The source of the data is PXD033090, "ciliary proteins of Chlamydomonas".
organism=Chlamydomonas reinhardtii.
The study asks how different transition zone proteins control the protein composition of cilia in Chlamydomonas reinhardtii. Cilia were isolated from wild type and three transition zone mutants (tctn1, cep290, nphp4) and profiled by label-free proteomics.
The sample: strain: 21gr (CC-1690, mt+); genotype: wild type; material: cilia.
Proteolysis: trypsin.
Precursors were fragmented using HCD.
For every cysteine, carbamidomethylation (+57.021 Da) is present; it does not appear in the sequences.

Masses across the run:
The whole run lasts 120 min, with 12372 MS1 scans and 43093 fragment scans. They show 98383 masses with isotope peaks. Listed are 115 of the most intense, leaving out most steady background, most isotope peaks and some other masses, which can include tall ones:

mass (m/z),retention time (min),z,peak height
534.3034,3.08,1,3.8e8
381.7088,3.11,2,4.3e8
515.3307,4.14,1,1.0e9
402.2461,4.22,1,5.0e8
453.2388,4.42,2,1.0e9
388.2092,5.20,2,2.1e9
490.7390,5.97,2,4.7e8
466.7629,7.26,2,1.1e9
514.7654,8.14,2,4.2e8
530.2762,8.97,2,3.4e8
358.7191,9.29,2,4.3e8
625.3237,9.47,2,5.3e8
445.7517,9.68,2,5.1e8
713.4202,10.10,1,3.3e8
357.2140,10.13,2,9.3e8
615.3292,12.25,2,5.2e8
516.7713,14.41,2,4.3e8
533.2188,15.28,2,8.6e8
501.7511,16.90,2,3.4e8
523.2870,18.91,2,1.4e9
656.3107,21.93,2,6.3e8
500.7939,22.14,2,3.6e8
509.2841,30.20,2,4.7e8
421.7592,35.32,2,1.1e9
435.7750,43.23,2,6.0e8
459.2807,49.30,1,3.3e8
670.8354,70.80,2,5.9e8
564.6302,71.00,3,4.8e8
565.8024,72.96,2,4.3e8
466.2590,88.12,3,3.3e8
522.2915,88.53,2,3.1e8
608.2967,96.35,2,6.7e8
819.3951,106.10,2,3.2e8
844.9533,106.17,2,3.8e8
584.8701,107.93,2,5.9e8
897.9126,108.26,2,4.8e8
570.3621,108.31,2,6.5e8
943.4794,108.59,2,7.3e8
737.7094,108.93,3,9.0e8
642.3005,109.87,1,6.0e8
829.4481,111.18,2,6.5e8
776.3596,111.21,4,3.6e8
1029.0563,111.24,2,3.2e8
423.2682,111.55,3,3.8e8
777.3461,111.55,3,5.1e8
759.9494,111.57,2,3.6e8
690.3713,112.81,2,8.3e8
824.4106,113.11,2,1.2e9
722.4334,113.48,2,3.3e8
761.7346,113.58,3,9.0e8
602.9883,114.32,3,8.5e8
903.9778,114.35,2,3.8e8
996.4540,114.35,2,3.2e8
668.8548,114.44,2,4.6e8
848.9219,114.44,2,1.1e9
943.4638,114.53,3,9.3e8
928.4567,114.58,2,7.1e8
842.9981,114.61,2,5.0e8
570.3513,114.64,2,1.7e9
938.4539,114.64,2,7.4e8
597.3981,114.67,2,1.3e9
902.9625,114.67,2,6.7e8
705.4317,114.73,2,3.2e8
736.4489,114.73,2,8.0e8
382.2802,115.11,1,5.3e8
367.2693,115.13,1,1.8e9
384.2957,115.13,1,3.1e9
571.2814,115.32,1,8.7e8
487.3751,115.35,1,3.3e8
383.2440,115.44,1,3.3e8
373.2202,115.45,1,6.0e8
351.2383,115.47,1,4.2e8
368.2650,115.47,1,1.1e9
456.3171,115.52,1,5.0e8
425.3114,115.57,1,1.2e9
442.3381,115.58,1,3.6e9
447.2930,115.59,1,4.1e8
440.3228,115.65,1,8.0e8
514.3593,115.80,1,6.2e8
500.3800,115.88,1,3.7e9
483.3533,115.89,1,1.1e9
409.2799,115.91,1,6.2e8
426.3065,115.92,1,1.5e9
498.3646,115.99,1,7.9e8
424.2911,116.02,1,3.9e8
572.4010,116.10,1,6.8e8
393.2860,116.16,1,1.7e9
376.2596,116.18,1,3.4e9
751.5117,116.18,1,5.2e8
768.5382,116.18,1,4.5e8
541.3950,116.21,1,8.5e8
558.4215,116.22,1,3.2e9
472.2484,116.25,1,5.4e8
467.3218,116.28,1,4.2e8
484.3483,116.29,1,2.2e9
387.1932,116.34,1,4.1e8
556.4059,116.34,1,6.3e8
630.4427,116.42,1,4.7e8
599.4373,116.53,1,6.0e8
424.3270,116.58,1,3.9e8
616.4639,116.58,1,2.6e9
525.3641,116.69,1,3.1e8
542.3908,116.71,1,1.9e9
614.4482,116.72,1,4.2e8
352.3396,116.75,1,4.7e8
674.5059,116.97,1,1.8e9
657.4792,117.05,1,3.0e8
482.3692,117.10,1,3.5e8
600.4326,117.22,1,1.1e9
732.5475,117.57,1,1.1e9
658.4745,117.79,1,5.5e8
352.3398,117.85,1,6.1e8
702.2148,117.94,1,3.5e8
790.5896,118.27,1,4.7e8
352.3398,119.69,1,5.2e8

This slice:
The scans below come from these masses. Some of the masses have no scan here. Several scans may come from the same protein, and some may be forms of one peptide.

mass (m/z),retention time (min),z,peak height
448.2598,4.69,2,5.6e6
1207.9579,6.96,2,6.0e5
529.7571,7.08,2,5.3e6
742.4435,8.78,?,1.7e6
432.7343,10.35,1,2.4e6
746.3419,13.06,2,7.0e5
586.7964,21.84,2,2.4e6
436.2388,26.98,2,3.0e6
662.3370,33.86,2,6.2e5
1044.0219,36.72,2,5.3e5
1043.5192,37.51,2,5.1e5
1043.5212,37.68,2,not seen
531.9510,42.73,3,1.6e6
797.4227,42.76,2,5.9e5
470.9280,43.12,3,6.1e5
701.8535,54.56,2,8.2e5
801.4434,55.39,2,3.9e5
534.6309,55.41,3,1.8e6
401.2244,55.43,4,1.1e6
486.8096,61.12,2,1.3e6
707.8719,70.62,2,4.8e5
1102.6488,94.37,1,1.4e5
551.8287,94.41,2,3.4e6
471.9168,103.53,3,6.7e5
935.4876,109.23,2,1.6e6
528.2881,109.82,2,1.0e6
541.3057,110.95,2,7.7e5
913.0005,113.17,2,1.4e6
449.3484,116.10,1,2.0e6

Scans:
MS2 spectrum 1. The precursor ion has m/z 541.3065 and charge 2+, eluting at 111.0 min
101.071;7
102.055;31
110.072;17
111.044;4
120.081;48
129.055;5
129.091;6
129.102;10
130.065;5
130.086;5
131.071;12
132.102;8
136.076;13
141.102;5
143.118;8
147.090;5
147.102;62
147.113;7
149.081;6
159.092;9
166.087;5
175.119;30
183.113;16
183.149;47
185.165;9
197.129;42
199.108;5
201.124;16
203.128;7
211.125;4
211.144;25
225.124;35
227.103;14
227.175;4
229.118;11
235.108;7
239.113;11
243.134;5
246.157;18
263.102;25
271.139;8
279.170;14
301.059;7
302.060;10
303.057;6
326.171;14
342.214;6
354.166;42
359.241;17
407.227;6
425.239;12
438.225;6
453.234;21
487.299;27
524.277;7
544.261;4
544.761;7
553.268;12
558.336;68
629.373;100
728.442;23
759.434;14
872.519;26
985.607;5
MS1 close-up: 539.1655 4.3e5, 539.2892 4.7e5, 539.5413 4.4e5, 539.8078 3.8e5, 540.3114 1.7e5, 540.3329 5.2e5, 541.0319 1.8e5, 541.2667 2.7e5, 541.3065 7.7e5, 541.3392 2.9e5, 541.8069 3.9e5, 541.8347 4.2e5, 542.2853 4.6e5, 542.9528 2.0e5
Possible peptides: {"(-17.03)-QLEVAAQLAR": 0.99}
From: Cilia- and flagella-associated protein 74 (CFAP74, D4P3R7)
Marked peaks:
mz,ion
629.37,y6
558.34,y5
354.17,b3
197.13,a2
225.12,b2
102.06,immonium E
175.12,y1
487.30,y4
728.44,y7
453.23,b4
246.16,y2
359.24,y3
201.12,internal EV-CO
326.17,a3
425.24,a4
229.12,internal EV
271.14,internal AAQ
524.28,b5
101.07,immonium Q
342.21,y3-NH3
243.13,internal LE

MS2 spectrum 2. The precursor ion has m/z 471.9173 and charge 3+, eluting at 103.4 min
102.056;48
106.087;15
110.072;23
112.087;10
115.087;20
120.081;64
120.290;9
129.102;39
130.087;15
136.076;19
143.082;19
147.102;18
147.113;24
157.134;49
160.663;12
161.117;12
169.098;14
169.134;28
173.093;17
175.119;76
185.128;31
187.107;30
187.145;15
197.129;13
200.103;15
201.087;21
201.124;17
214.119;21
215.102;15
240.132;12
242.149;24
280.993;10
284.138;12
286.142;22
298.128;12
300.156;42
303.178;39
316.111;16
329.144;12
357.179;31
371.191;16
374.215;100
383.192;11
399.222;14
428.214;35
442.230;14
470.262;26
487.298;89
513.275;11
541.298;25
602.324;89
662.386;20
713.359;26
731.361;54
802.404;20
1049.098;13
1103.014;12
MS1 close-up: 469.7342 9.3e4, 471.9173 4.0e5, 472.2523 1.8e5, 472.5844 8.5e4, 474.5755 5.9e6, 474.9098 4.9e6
Possible peptides: {"LADVAAAAEDLAQR": 0.99}
From: Cilia- and flagella-associated protein 74 (CFAP74, D4P3R7)
Marked peaks:
mz,ion
374.22,y3
602.32,y5
487.30,y4
175.12,y1
731.36,y6
157.13,a2
102.06,immonium E
300.16,b3
303.18,y2
428.21,internal DLAQ
357.18,y6-H2O++
185.13,b2
187.11,internal DV-CO
470.26,b5
713.36,y6-H2O
541.30,b6
242.15,internal VAA
286.14,internal ADV
201.09,internal AE
214.12,internal AAA
115.09,internal AA-CO
802.40,y7
143.08,internal AA
173.09,internal AE-CO
215.10,internal DV
200.10,internal AQ
399.22,b4
112.09,immonium R-NH3

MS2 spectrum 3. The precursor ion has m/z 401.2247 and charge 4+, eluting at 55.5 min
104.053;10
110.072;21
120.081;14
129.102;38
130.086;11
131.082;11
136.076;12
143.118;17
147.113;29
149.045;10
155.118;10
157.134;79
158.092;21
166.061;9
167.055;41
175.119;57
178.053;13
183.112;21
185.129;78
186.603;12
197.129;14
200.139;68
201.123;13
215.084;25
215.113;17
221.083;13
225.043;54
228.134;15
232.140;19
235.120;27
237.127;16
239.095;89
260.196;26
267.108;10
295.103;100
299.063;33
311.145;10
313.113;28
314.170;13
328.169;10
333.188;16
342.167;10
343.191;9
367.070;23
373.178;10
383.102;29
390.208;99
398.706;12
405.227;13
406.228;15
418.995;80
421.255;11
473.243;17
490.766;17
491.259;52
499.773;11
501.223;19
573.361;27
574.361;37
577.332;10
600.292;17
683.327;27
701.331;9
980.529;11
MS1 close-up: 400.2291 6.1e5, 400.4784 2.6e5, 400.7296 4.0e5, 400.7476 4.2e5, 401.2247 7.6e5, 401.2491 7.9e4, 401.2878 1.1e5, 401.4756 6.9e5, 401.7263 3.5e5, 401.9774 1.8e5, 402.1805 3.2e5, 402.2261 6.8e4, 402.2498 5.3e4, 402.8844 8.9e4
Possible peptides: {"LALPHHEVTLTGTGR": 0.99}
From: Cilia- and flagella-associated protein 74 (CFAP74, D4P3R7)
Marked peaks:
mz,ion
390.21,y4
157.13,a2
185.13,b2
175.12,y1
491.26,y5
110.07,immonium H
158.09,y1-NH3
501.22,internal PHHE
232.14,y2
600.29,internal PHHEV
490.77,b9-H2O++
215.11,y2-NH3
473.24,y5-H2O
237.13,y5-H2O++
333.19,y3
186.60,y4-H2O++
499.77,b9++
980.53,b9-H2O
373.18,y4-NH3
701.33,internal PHHEVT

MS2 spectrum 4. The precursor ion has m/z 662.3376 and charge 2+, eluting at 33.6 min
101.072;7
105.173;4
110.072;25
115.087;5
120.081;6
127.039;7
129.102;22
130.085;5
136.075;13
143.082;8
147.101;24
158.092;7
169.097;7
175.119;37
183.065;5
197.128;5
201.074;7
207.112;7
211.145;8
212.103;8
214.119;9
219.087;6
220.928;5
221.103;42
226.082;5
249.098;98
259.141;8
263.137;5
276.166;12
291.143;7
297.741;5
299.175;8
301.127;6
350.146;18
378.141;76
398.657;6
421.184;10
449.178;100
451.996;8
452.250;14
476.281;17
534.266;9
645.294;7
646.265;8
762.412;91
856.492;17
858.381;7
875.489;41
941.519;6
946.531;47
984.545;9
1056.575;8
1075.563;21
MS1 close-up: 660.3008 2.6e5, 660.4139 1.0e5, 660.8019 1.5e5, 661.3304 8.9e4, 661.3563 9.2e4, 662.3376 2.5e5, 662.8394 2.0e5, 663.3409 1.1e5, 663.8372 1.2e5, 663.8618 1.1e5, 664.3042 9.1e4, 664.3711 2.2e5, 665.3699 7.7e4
Possible peptides: {"(-17.03)-QHEAITSNIATR": 0.99}
From: Cilia- and flagella-associated protein 74 (CFAP74, D4P3R7)
Marked peaks:
mz,ion
449.18,b4
249.10,b2
762.41,y7
378.14,b3
946.53,y9
221.10,a2
875.49,y8
175.12,y1
110.07,immonium H
350.15,a3
276.17,y2
421.18,a4
259.14,y2-NH3
645.29,b6-H2O
101.07,immonium Q
158.09,y1-NH3

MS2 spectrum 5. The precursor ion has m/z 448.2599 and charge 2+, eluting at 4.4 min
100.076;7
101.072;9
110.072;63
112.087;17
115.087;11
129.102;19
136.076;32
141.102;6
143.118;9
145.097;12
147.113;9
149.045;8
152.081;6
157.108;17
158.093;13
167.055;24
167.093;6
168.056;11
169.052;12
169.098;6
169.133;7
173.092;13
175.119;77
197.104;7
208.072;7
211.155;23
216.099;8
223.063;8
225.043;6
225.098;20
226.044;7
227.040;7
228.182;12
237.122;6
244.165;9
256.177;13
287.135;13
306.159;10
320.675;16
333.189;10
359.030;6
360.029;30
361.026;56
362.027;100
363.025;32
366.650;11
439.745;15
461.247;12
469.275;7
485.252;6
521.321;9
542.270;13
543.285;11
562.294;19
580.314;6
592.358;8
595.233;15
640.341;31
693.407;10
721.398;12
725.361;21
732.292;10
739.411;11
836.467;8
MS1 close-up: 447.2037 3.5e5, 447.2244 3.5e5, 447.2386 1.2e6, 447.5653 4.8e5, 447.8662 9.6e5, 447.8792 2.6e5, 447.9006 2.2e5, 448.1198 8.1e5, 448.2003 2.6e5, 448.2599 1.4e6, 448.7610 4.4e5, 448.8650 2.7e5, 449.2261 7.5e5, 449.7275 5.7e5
Possible peptides: {"RVPPAAER": 0.99}
From: Cilia- and flagella-associated protein 74 (CFAP74, D4P3R7)
Marked peaks:
mz,ion
175.12,y1
640.34,y6
157.11,y1-H2O
112.09,immonium R-NH3
320.68,y6++
439.75,precursor-NH3++
158.09,y1-NH3
287.14,y2-NH3
256.18,b2
228.18,a2
721.40,b7
739.41,y7
543.29,y5
693.41,a7
521.32,b5
592.36,b6

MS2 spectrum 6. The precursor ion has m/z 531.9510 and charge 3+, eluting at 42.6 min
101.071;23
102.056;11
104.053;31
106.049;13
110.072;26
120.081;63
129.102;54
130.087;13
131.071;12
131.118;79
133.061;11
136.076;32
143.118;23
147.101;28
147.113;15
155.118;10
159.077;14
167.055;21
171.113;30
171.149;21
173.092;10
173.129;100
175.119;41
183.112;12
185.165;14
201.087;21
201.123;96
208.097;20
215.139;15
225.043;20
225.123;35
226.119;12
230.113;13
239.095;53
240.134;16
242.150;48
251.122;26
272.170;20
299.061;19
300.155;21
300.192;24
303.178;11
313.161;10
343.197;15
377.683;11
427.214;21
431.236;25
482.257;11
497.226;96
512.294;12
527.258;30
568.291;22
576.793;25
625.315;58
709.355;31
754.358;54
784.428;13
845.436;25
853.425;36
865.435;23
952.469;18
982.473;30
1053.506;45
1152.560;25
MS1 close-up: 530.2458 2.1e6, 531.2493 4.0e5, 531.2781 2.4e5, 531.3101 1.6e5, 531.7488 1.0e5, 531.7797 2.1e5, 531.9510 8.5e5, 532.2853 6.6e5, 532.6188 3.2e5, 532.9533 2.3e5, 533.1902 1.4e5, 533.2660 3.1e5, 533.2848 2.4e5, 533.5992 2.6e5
Possible peptides: {"LQTVVAEVEGHQQR": 0.99}
From: Cilia- and flagella-associated protein 74 (CFAP74, D4P3R7)
Marked peaks:
mz,ion
625.32,y5
754.36,y6
242.15,b2
1053.51,y9
175.12,y1
853.43,y7
225.12,b2-NH3
527.26,y9++
982.47,y8
110.07,immonium H
576.79,y10++
1152.56,y10
431.24,y3
300.19,internal TVV
101.07,immonium Q
568.29,y4
300.16,internal VAE
427.21,y7++
343.20,b3
377.68,y6++
303.18,y2
102.06,immonium E
313.16,y5++

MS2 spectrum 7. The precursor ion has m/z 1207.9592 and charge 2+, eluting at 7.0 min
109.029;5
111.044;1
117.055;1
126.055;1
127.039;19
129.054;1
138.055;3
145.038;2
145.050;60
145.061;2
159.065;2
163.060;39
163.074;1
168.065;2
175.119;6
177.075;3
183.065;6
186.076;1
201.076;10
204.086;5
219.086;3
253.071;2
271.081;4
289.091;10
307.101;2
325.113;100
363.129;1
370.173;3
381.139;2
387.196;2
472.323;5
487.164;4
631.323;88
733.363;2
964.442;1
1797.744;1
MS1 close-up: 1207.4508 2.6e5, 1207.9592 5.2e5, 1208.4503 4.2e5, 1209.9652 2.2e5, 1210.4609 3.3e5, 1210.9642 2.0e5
Possible peptides: no confident match

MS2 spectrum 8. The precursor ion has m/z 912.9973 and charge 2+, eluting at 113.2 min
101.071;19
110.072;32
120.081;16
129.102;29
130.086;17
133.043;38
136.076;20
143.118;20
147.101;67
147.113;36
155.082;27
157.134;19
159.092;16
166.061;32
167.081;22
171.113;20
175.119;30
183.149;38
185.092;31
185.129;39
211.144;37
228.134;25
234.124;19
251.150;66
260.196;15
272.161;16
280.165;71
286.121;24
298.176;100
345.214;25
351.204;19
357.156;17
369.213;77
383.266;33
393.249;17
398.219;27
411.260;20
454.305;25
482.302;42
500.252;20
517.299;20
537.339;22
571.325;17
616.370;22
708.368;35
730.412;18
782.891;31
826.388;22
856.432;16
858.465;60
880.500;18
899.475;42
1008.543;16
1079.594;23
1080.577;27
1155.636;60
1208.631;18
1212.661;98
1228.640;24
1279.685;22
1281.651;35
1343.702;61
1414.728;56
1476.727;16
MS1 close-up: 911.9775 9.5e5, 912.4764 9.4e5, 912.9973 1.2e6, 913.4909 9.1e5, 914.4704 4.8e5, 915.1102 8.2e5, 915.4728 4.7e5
Possible peptides: {"LPSLAMGPTVGANVEQLK": 0.99}
From: Cilia- and flagella-associated protein 74 (CFAP74, D4P3R7)
Marked peaks:
mz,ion
298.18,b3
1212.66,y12
369.21,internal PSLA
280.17,b3-H2O
1343.70,y13
1155.64,y11
858.47,y8
1414.73,y14
482.30,b5
183.15,a2
211.14,b2
147.11,y1
383.27,a4
129.10,y1-H2O
228.13,internal VGA
454.31,a5
286.12,internal MGP
616.37,y5
411.26,b4
500.25,internal PSLAM
517.30,y4
101.07,immonium Q
730.41,y6
130.09,y1-NH3
393.25,b4-H2O
272.16,internal SLA
260.20,y2

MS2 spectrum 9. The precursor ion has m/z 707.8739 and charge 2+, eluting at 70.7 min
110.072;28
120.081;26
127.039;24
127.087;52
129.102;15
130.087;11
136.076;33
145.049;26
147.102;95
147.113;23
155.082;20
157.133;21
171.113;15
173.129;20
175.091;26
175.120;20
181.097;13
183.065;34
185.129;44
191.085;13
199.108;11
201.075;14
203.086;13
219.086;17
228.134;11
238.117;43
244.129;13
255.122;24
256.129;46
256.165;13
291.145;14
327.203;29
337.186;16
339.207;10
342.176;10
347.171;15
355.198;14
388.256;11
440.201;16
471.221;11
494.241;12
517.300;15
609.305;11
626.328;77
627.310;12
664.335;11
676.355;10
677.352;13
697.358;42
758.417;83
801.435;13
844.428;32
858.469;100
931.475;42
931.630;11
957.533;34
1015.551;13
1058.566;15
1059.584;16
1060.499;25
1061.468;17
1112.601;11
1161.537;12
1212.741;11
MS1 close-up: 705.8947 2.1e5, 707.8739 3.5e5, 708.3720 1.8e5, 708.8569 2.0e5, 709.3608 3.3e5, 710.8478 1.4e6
Against scan 8, this peptide measures about 410.25 Da lighter. Shared peaks include that scan's y1, y4 and y8.
Possible peptides: {"AMGPTVGANVEQLK": 0.99}
From: Cilia- and flagella-associated protein 74 (CFAP74, D4P3R7)
Marked peaks:
mz,ion
858.47,y8
957.53,y9
175.09,a2
147.11,y1
440.20,b5-H2O
517.30,y4
129.10,y1-H2O
1058.57,y10
203.09,b2
801.44,y7
388.26,y3
130.09,y1-NH3

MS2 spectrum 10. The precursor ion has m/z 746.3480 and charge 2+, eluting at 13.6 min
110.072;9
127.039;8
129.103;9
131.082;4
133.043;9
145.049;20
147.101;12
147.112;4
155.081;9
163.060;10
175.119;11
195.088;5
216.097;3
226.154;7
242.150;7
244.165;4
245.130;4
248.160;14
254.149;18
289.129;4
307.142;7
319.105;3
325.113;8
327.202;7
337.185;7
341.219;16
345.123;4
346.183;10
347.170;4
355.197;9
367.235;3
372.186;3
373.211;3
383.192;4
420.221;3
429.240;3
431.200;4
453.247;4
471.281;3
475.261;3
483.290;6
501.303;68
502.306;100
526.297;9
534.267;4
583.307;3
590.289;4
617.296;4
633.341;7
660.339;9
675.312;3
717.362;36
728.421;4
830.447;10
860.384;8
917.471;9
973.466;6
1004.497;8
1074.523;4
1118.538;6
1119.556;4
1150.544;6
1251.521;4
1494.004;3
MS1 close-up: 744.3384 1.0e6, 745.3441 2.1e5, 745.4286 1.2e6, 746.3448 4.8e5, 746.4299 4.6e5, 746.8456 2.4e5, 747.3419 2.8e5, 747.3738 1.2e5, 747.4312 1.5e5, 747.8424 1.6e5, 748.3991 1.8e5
Possible peptides: {"SDGGGGGSSIGGGSIGGGR": 0.90}
From: Uncharacterized protein (CHLRE_05g236700v5, A0A2K3DSU5)
Marked peaks:
mz,ion
717.36,y9
175.12,y1
346.18,y4
830.45,y10
660.34,y8
917.47,y11
1004.50,y12
1118.54,y14

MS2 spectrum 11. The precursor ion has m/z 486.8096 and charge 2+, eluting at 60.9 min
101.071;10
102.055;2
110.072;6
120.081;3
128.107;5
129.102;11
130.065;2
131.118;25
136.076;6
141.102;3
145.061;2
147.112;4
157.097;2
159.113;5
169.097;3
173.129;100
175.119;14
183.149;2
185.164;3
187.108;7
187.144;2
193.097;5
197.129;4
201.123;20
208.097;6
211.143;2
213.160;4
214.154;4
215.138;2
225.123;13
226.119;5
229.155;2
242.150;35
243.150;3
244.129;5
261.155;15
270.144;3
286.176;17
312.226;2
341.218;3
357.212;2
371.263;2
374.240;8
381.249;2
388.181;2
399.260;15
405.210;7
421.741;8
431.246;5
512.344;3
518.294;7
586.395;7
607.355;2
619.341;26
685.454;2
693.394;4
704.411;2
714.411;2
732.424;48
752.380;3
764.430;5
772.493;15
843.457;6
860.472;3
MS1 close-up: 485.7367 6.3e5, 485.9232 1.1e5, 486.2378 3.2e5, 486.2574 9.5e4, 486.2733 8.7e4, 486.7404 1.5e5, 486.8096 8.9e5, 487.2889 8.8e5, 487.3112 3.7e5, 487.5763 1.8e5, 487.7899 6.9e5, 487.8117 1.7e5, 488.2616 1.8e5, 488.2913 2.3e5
Possible peptides: {"TVSVVLINK": 0.99}
From: Cilia- and flagella-associated protein 74 (CFAP74, D4P3R7)
Marked peaks:
mz,ion
173.13,a2
201.12,b2
286.18,internal VSV
772.49,y7
261.16,y2
399.26,internal SVVL
129.10,y1-H2O
374.24,y3
586.40,y5
244.13,y2-NH3
147.11,y1
270.14,b3-H2O
341.22,internal LIN
312.23,internal VVL
685.45,y6
357.21,y3-NH3
Probable second peptide in the scan: LQITLTER, charge 2, m/z 487.29; its peaks: y1 175.12, b2 242.15, y3 405.21, y4 518.29, y5 619.34, y6 732.42

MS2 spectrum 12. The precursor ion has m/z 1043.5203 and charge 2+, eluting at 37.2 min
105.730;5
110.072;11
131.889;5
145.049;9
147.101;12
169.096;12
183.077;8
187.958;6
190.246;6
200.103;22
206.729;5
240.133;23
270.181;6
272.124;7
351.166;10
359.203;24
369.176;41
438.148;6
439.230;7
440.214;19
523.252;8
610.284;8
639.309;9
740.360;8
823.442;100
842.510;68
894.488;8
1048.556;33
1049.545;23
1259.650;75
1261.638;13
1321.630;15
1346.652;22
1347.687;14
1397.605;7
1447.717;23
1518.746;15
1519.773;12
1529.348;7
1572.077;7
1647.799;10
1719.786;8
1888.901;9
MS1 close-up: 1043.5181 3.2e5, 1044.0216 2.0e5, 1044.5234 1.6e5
Possible peptides: {"AQPAAEATSPNPGAPPAAQPSR": 0.90}
From: EF-hand domain-containing protein (CHLRE_16g650750v5, A0A2K3CSU1)
Marked peaks:
mz,ion
823.44,y8
1259.65,y13
369.18,internal PAAE
1048.56,y11
359.20,y3
1447.72,y15
240.13,internal PAA
200.10,b2
440.21,internal PAAEA
169.10,internal PA
351.17,b4-NH3
1647.80,y17
639.31,b7
183.08,b2-NH3
894.49,y9
740.36,b8
439.23,b5
272.12,internal AAE

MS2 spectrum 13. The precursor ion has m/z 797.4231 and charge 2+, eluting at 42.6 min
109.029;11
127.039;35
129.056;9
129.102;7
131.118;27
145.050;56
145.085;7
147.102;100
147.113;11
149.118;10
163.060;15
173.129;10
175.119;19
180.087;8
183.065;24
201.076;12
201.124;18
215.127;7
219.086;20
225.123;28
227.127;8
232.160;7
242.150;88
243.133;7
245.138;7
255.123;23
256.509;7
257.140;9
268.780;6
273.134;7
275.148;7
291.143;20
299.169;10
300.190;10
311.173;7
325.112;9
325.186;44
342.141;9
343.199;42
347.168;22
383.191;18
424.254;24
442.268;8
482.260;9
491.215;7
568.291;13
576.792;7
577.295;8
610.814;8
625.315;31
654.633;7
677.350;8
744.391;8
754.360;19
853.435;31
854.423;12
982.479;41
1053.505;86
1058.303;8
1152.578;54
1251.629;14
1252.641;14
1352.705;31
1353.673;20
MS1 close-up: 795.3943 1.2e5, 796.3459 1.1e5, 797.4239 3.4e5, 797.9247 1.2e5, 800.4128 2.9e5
Same neutral mass as scan 6, in a different charge state and at about the same time. The peaks in common include that scan's y4, y5, y6, y7, y8, y9, y10 and y10++.
Possible peptides: {"LQTVVAEVEGHQQR": 0.99}
From: Cilia- and flagella-associated protein 74 (CFAP74, D4P3R7)
Marked peaks:
mz,ion
242.15,b2
1053.51,y9
1152.58,y10
325.19,b3-H2O
343.20,b3
982.48,y8
625.32,y5
1352.71,y12
853.44,y7
225.12,b2-NH3
424.25,b4-H2O
175.12,y1
754.36,y6
201.12,internal TV
1252.64,y11 M+1
1251.63,y11
568.29,y4
300.19,internal TVV
173.13,internal TV-CO
577.30,y10++ M+1
442.27,b4
576.79,y10++

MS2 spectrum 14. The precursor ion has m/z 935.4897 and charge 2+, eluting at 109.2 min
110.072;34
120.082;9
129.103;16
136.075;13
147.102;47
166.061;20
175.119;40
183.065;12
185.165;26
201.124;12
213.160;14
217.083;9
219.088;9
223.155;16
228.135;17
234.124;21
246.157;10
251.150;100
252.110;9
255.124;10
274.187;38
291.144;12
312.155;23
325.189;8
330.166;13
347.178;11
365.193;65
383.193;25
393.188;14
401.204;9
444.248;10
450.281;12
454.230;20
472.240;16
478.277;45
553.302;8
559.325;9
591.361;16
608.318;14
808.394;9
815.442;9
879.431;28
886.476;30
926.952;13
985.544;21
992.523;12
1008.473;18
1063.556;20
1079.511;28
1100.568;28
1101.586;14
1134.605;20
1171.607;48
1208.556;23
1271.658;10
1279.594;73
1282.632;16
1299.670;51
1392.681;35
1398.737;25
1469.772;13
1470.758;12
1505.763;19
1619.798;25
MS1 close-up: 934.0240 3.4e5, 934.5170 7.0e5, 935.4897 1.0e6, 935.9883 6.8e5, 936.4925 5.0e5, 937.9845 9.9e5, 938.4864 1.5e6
Possible peptides: {"ESLAAVQADVAQQAELAR": 0.99}
From: Cilia- and flagella-associated protein 74 (CFAP74, D4P3R7)
Marked peaks:
mz,ion
1299.67,y12
1171.61,y11
175.12,y1
886.48,y8
1100.57,y10
1398.74,y13
383.19,b4-H2O
312.16,b3-H2O
985.54,y9
454.23,b5-H2O
1282.63,y12-NH3
472.24,b5
1469.77,y14
330.17,b3
444.25,a5
246.16,y2
815.44,y7
217.08,b2
401.20,b4
559.33,y5
553.30,b6-H2O

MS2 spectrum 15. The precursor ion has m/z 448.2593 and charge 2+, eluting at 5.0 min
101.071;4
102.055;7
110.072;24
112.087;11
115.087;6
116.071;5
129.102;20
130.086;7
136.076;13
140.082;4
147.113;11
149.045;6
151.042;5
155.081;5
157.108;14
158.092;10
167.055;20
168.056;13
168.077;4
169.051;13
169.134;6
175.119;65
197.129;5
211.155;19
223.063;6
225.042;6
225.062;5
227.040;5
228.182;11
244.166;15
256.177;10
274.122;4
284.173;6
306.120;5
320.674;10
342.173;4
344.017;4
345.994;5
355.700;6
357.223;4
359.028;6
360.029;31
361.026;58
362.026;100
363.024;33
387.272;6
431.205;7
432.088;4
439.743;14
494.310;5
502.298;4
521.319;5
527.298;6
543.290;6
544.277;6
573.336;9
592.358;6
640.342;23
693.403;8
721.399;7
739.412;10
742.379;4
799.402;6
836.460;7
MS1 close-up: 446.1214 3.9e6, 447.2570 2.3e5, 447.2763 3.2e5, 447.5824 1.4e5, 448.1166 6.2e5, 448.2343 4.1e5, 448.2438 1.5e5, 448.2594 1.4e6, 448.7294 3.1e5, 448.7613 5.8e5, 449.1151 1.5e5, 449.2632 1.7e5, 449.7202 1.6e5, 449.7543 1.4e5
The same precursor as scan 5. The peaks in common include that scan's b5, b6, b7, y1, y5, y6, y6++ and y7.
Possible peptides: {"RVPPAAER": 0.99}
From: Cilia- and flagella-associated protein 74 (CFAP74, D4P3R7)
Marked peaks:
mz,ion
175.12,y1
640.34,y6
439.74,precursor-NH3++
157.11,y1-H2O
228.18,a2
112.09,immonium R-NH3
320.67,y6++
158.09,y1-NH3
739.41,y7
256.18,b2
693.40,a7
721.40,b7
102.06,immonium E
592.36,b6
543.29,y5
521.32,b5

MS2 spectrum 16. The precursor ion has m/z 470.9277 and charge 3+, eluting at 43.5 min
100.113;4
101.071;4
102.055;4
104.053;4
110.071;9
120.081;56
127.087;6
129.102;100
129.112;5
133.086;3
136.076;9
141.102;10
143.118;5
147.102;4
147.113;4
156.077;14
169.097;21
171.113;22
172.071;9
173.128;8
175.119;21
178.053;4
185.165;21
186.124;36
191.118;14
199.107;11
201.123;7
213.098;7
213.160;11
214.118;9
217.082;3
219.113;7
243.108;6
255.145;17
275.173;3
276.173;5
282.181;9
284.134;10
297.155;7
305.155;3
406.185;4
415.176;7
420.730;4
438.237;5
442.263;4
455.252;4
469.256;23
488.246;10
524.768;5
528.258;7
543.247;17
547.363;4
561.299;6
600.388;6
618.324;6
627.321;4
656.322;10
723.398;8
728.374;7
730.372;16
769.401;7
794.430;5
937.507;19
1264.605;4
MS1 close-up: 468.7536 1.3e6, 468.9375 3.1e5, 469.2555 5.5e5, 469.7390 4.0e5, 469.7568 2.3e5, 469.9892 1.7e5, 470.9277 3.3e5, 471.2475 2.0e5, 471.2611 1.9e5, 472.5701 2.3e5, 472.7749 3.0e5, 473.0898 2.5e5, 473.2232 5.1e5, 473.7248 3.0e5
Possible peptides: {"FKPTPALLHACR": 0.99}
From: Cilia- and flagella-associated protein 74 (CFAP74, D4P3R7)
Marked peaks:
mz,ion
120.08,immonium F
469.26,y8++
175.12,y1
937.51,y8
543.25,y4
656.32,y5
110.07,immonium H
282.18,internal PAL
769.40,y6
129.11,immonium R
276.17,b2
420.73,y7++
406.19,y3

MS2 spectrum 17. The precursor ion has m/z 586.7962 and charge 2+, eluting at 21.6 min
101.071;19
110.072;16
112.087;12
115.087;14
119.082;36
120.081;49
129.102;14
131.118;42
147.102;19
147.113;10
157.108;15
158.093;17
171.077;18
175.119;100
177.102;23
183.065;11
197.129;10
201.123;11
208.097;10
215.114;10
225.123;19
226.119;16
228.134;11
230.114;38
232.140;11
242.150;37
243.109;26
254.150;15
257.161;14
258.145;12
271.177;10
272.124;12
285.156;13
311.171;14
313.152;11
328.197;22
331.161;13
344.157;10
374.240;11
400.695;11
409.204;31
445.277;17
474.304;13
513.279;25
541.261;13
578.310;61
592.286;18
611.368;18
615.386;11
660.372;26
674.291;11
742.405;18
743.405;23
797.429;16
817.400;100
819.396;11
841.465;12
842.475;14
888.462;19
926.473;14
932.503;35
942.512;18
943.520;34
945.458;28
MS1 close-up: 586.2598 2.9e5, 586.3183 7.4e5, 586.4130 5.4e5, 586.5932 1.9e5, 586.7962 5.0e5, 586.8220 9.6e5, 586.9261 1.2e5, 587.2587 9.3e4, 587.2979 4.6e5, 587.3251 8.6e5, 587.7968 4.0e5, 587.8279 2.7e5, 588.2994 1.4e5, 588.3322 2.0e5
Possible peptides: {"GGIGAPQTQMGR": 0.99}
From: Cilia- and flagella-associated protein 74 (CFAP74, D4P3R7)
Marked peaks:
mz,ion
175.12,y1
817.40,y7
242.15,internal IGA
409.20,y7++
945.46,y9
101.07,immonium Q
592.29,y5
158.09,y1-NH3
226.12,internal GAP
157.11,y1-H2O
257.16,a4
285.16,b4
112.09,immonium R-NH3
232.14,y2
228.13,b3
215.11,y2-NH3

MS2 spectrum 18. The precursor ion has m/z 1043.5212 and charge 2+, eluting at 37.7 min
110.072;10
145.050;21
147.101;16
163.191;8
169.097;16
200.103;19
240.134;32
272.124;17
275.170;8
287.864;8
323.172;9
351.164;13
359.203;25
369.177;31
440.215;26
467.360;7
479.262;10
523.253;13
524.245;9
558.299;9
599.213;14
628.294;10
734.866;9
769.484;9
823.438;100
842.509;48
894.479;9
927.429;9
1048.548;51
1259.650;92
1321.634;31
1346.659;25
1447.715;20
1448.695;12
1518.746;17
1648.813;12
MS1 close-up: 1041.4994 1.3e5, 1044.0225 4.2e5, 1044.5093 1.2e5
The same precursor as scan 12. Recurring here: scan 12's b2, y3, y8, y9, y11, y13 and y15.
Possible peptides: {"AQPAAEATSPNPGAPPAAQPSR": 0.90}
From: EF-hand domain-containing protein (CHLRE_16g650750v5, A0A2K3CSU1)
Marked peaks:
mz,ion
823.44,y8
1259.65,y13
1048.55,y11
240.13,internal PAA
369.18,internal PAAE
440.22,internal PAAEA
359.20,y3
1346.66,y14
1447.72,y15
200.10,b2
272.12,internal AAE
1518.75,y16
169.10,internal PA
351.16,b4-NH3
323.17,internal PGAP
558.30,y5
894.48,y9

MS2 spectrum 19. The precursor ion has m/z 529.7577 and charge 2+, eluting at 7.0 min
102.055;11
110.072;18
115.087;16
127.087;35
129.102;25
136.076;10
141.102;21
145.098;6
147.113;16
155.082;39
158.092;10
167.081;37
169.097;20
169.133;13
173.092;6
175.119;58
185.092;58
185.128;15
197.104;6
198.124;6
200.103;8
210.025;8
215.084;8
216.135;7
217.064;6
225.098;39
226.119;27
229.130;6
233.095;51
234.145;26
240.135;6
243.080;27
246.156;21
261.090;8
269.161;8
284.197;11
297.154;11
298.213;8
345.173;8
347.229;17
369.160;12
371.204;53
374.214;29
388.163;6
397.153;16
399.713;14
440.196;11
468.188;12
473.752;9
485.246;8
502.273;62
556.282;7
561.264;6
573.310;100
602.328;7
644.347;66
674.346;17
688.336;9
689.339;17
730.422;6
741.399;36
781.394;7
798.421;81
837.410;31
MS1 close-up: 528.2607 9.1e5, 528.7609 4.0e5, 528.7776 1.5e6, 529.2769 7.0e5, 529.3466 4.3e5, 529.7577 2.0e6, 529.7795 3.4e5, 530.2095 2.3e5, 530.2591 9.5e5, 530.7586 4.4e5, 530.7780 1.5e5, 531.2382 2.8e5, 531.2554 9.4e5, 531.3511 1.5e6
Possible peptides: {"EMGPAAQQAR": 0.99}
From: Cilia- and flagella-associated protein 74 (CFAP74, D4P3R7)
Marked peaks:
mz,ion
573.31,y5
798.42,y8
644.35,y6
502.27,y4
175.12,y1
371.20,y7++
233.10,a2
155.08,internal GP
741.40,y7
127.09,internal GP-CO
374.21,y3
243.08,b2-H2O
226.12,internal GPA
141.10,internal PA-CO
246.16,y2
169.10,internal PA
397.15,b4-H2O
399.71,y8++
468.19,b5-H2O
102.06,a1
297.15,internal GPAA
158.09,y1-NH3
261.09,b2
485.25,y4-NH3
200.10,internal AQ
781.39,y8-NH3
556.28,y5-NH3
240.14,internal PAA
229.13,y2-NH3

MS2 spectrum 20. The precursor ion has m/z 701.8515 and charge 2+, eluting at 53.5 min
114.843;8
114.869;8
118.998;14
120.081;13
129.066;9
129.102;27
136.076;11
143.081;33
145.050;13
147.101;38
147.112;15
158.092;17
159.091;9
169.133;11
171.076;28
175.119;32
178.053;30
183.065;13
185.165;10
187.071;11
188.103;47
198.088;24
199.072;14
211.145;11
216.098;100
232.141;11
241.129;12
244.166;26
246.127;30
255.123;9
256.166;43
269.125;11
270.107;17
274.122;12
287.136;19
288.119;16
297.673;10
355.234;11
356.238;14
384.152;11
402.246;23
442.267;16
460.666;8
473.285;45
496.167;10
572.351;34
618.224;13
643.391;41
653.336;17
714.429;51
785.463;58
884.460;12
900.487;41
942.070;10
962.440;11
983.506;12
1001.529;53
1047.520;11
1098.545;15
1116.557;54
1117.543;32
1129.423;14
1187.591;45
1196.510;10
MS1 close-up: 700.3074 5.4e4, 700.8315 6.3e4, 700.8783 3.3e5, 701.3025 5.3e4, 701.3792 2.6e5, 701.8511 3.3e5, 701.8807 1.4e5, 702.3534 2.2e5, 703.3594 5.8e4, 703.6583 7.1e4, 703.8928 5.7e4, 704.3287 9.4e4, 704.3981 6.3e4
Possible peptides: {"NTADTDAAAVAGLGR": 0.99}
From: Cilia- and flagella-associated protein 74 (CFAP74, D4P3R7)
Marked peaks:
mz,ion
216.10,b2
785.46,y9
1116.56,y12
1001.53,y11
714.43,y8
188.10,a2
473.29,y5
1187.59,y13
643.39,y7
900.49,y10
572.35,y6
143.08,internal AA
175.12,y1
198.09,b2-H2O
402.25,y4
287.14,b3
158.09,y1-NH3
270.11,b3-NH3
288.12,internal TAD
1098.55,y12-H2O
199.07,b2-NH3
618.22,b6
269.13,b3-H2O
384.15,b4-H2O
232.14,y2
187.07,internal AD
129.07,internal AG

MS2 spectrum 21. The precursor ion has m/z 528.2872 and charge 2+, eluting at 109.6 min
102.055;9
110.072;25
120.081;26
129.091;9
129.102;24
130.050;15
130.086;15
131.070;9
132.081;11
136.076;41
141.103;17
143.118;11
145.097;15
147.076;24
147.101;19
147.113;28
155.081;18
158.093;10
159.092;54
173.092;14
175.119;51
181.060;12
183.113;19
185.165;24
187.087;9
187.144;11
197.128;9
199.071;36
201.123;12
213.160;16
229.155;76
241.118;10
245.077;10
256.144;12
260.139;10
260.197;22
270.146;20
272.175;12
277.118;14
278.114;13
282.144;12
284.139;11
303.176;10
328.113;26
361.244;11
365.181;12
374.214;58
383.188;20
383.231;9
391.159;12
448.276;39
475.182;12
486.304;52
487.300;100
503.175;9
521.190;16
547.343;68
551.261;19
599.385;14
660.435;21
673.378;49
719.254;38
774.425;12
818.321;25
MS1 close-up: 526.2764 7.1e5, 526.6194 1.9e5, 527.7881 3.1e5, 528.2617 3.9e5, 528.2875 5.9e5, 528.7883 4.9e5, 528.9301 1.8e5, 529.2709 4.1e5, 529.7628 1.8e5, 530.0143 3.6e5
Possible peptides: {"(-17.03)-QVATWLAQR": 0.99}
From: Cilia- and flagella-associated protein 74 (CFAP74, D4P3R7)
Marked peaks:
mz,ion
487.30,y4
374.21,y3
159.09,immonium W
175.12,y1
673.38,y5
383.19,b4
551.26,b5-H2O
183.11,a2
365.18,b4-H2O
282.14,b3
774.43,y6
158.09,y1-NH3
303.18,y2

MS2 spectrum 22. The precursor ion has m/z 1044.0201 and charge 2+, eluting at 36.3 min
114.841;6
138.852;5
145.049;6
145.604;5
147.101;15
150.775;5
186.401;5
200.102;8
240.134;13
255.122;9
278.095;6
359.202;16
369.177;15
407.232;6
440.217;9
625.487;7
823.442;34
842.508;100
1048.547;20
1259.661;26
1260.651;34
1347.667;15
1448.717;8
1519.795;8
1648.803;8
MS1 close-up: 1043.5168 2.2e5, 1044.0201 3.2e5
Against scan 18, this peptide measures about 1.00 Da heavier. The peaks in common include scan 18's b2, y3, y8 and y11. Shifted by that mass: scan 18's y13 to 1260.65, y14 to 1347.67, y15 to 1448.72.
Possible peptides: {"AQPAAEATSPN(+0.98)PGAPPAAQPSR": 0.85}
From: EF-hand domain-containing protein (CHLRE_16g650750v5, A0A2K3CSU1)
Marked peaks:
mz,ion
1260.65,y13
823.44,y8
1048.55,y11
359.20,y3
369.18,internal PAAE
1347.67,y14
240.13,internal PAA
440.22,internal PAAEA
1648.80,y17
1448.72,y15
200.10,b2

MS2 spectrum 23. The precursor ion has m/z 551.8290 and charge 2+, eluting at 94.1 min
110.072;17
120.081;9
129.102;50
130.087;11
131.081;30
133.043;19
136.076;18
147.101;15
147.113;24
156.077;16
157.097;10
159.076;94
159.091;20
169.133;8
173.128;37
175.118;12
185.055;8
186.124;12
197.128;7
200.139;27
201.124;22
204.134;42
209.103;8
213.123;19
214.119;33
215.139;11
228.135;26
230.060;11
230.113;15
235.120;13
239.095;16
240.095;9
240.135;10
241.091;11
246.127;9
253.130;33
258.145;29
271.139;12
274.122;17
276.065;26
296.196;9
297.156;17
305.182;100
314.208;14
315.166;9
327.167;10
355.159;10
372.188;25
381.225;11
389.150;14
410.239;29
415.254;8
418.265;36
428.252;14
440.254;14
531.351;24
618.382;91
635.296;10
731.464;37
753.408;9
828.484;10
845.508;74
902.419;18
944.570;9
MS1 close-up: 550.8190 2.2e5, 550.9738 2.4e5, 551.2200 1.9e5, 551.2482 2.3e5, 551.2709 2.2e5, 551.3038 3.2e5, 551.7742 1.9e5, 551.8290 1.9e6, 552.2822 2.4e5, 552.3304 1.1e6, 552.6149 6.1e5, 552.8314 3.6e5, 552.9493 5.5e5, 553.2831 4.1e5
Possible peptides: {"TGVNISLITGK": 0.99}
From: EF-hand domain-containing protein (CHLRE_16g650750v5, A0A2K3CSU1)
Marked peaks:
mz,ion
305.18,y3
159.08,b2
618.38,y6
845.51,y8
129.10,y1-H2O
204.13,y2
731.46,y7
173.13,internal IS-CO
418.27,y4
214.12,internal VN
131.08,a2
258.15,b3
200.14,internal NI-CO
228.14,internal NI
372.19,b4
531.35,y5
147.11,y1
201.12,internal IS
297.16,internal NIS-H2O
428.25,internal NISL
314.21,internal ISL
271.14,internal GVN
186.12,y2-H2O
130.09,y1-NH3
215.14,internal IT
355.16,b4-NH3
157.10,internal GV
240.14,b3-H2O
828.48,y8-NH3
296.20,internal ISL-H2O
315.17,internal NIS
944.57,y9
415.25,internal SLIT
197.13,internal IT-H2O

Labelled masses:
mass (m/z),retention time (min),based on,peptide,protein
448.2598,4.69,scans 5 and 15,RVPPAAER,CFAP74
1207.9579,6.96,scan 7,no label,-
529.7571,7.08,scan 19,EMGPAAQQAR,CFAP74
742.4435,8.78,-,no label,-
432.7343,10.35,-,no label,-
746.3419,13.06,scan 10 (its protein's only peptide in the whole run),SDGGGGGSSIGGGSIGGGR,Uncharacterized protein (A0A2K3DSU5) (rests on one peptide)
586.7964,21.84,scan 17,GGIGAPQTQMGR,CFAP74
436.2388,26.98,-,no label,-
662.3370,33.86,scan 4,(-17.03)-QHEAITSNIATR,CFAP74
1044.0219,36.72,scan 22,AQPAAEATSPN(+0.98)PGAPPAAQPSR,EF-hand domain-containing protein (A0A2K3CSU1)
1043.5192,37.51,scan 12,AQPAAEATSPNPGAPPAAQPSR,EF-hand domain-containing protein (A0A2K3CSU1)
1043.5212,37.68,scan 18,AQPAAEATSPNPGAPPAAQPSR,EF-hand domain-containing protein (A0A2K3CSU1)
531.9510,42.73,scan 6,LQTVVAEVEGHQQR,CFAP74
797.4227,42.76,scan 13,LQTVVAEVEGHQQR,CFAP74
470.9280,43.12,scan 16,FKPTPALLHACR,CFAP74
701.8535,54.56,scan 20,NTADTDAAAVAGLGR,CFAP74
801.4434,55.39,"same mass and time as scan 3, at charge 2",LALPHHEVTLTGTGR,CFAP74
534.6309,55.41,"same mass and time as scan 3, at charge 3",LALPHHEVTLTGTGR,CFAP74
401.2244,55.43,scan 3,LALPHHEVTLTGTGR,CFAP74
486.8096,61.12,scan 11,TVSVVLINK,CFAP74
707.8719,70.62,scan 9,AMGPTVGANVEQLK,CFAP74
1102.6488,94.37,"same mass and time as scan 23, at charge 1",TGVNISLITGK,EF-hand domain-containing protein (A0A2K3CSU1)
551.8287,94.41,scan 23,TGVNISLITGK,EF-hand domain-containing protein (A0A2K3CSU1)
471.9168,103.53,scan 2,LADVAAAAEDLAQR,CFAP74
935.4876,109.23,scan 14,ESLAAVQADVAQQAELAR,CFAP74
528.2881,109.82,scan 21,(-17.03)-QVATWLAQR,CFAP74
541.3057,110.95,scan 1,(-17.03)-QLEVAAQLAR,CFAP74
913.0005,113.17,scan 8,LPSLAMGPTVGANVEQLK,CFAP74
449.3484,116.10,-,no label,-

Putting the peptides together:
- Scans 1, 2, 3, 4, 5, 6, 8, 9, 11, 13, 14, 15, 16, 17, 19, 20 and 21: 15 peptides of Cilia- and flagella-associated protein 74 (CFAP74, D4P3R7). These scans cover residues 89-106, 109-122, 157-164, 167-175, 257-270, 320-337, 377-398, 423-432, 503-517, 590-601, 875-889, 960-971 and 1131-1139 of its 1940 residues.
- Scans 12, 18, 22 and 23: 2 peptides of EF-hand domain-containing protein (CHLRE_16g650750v5, A0A2K3CSU1). These scans cover residues 26-47 and 99-109 of its 255 residues.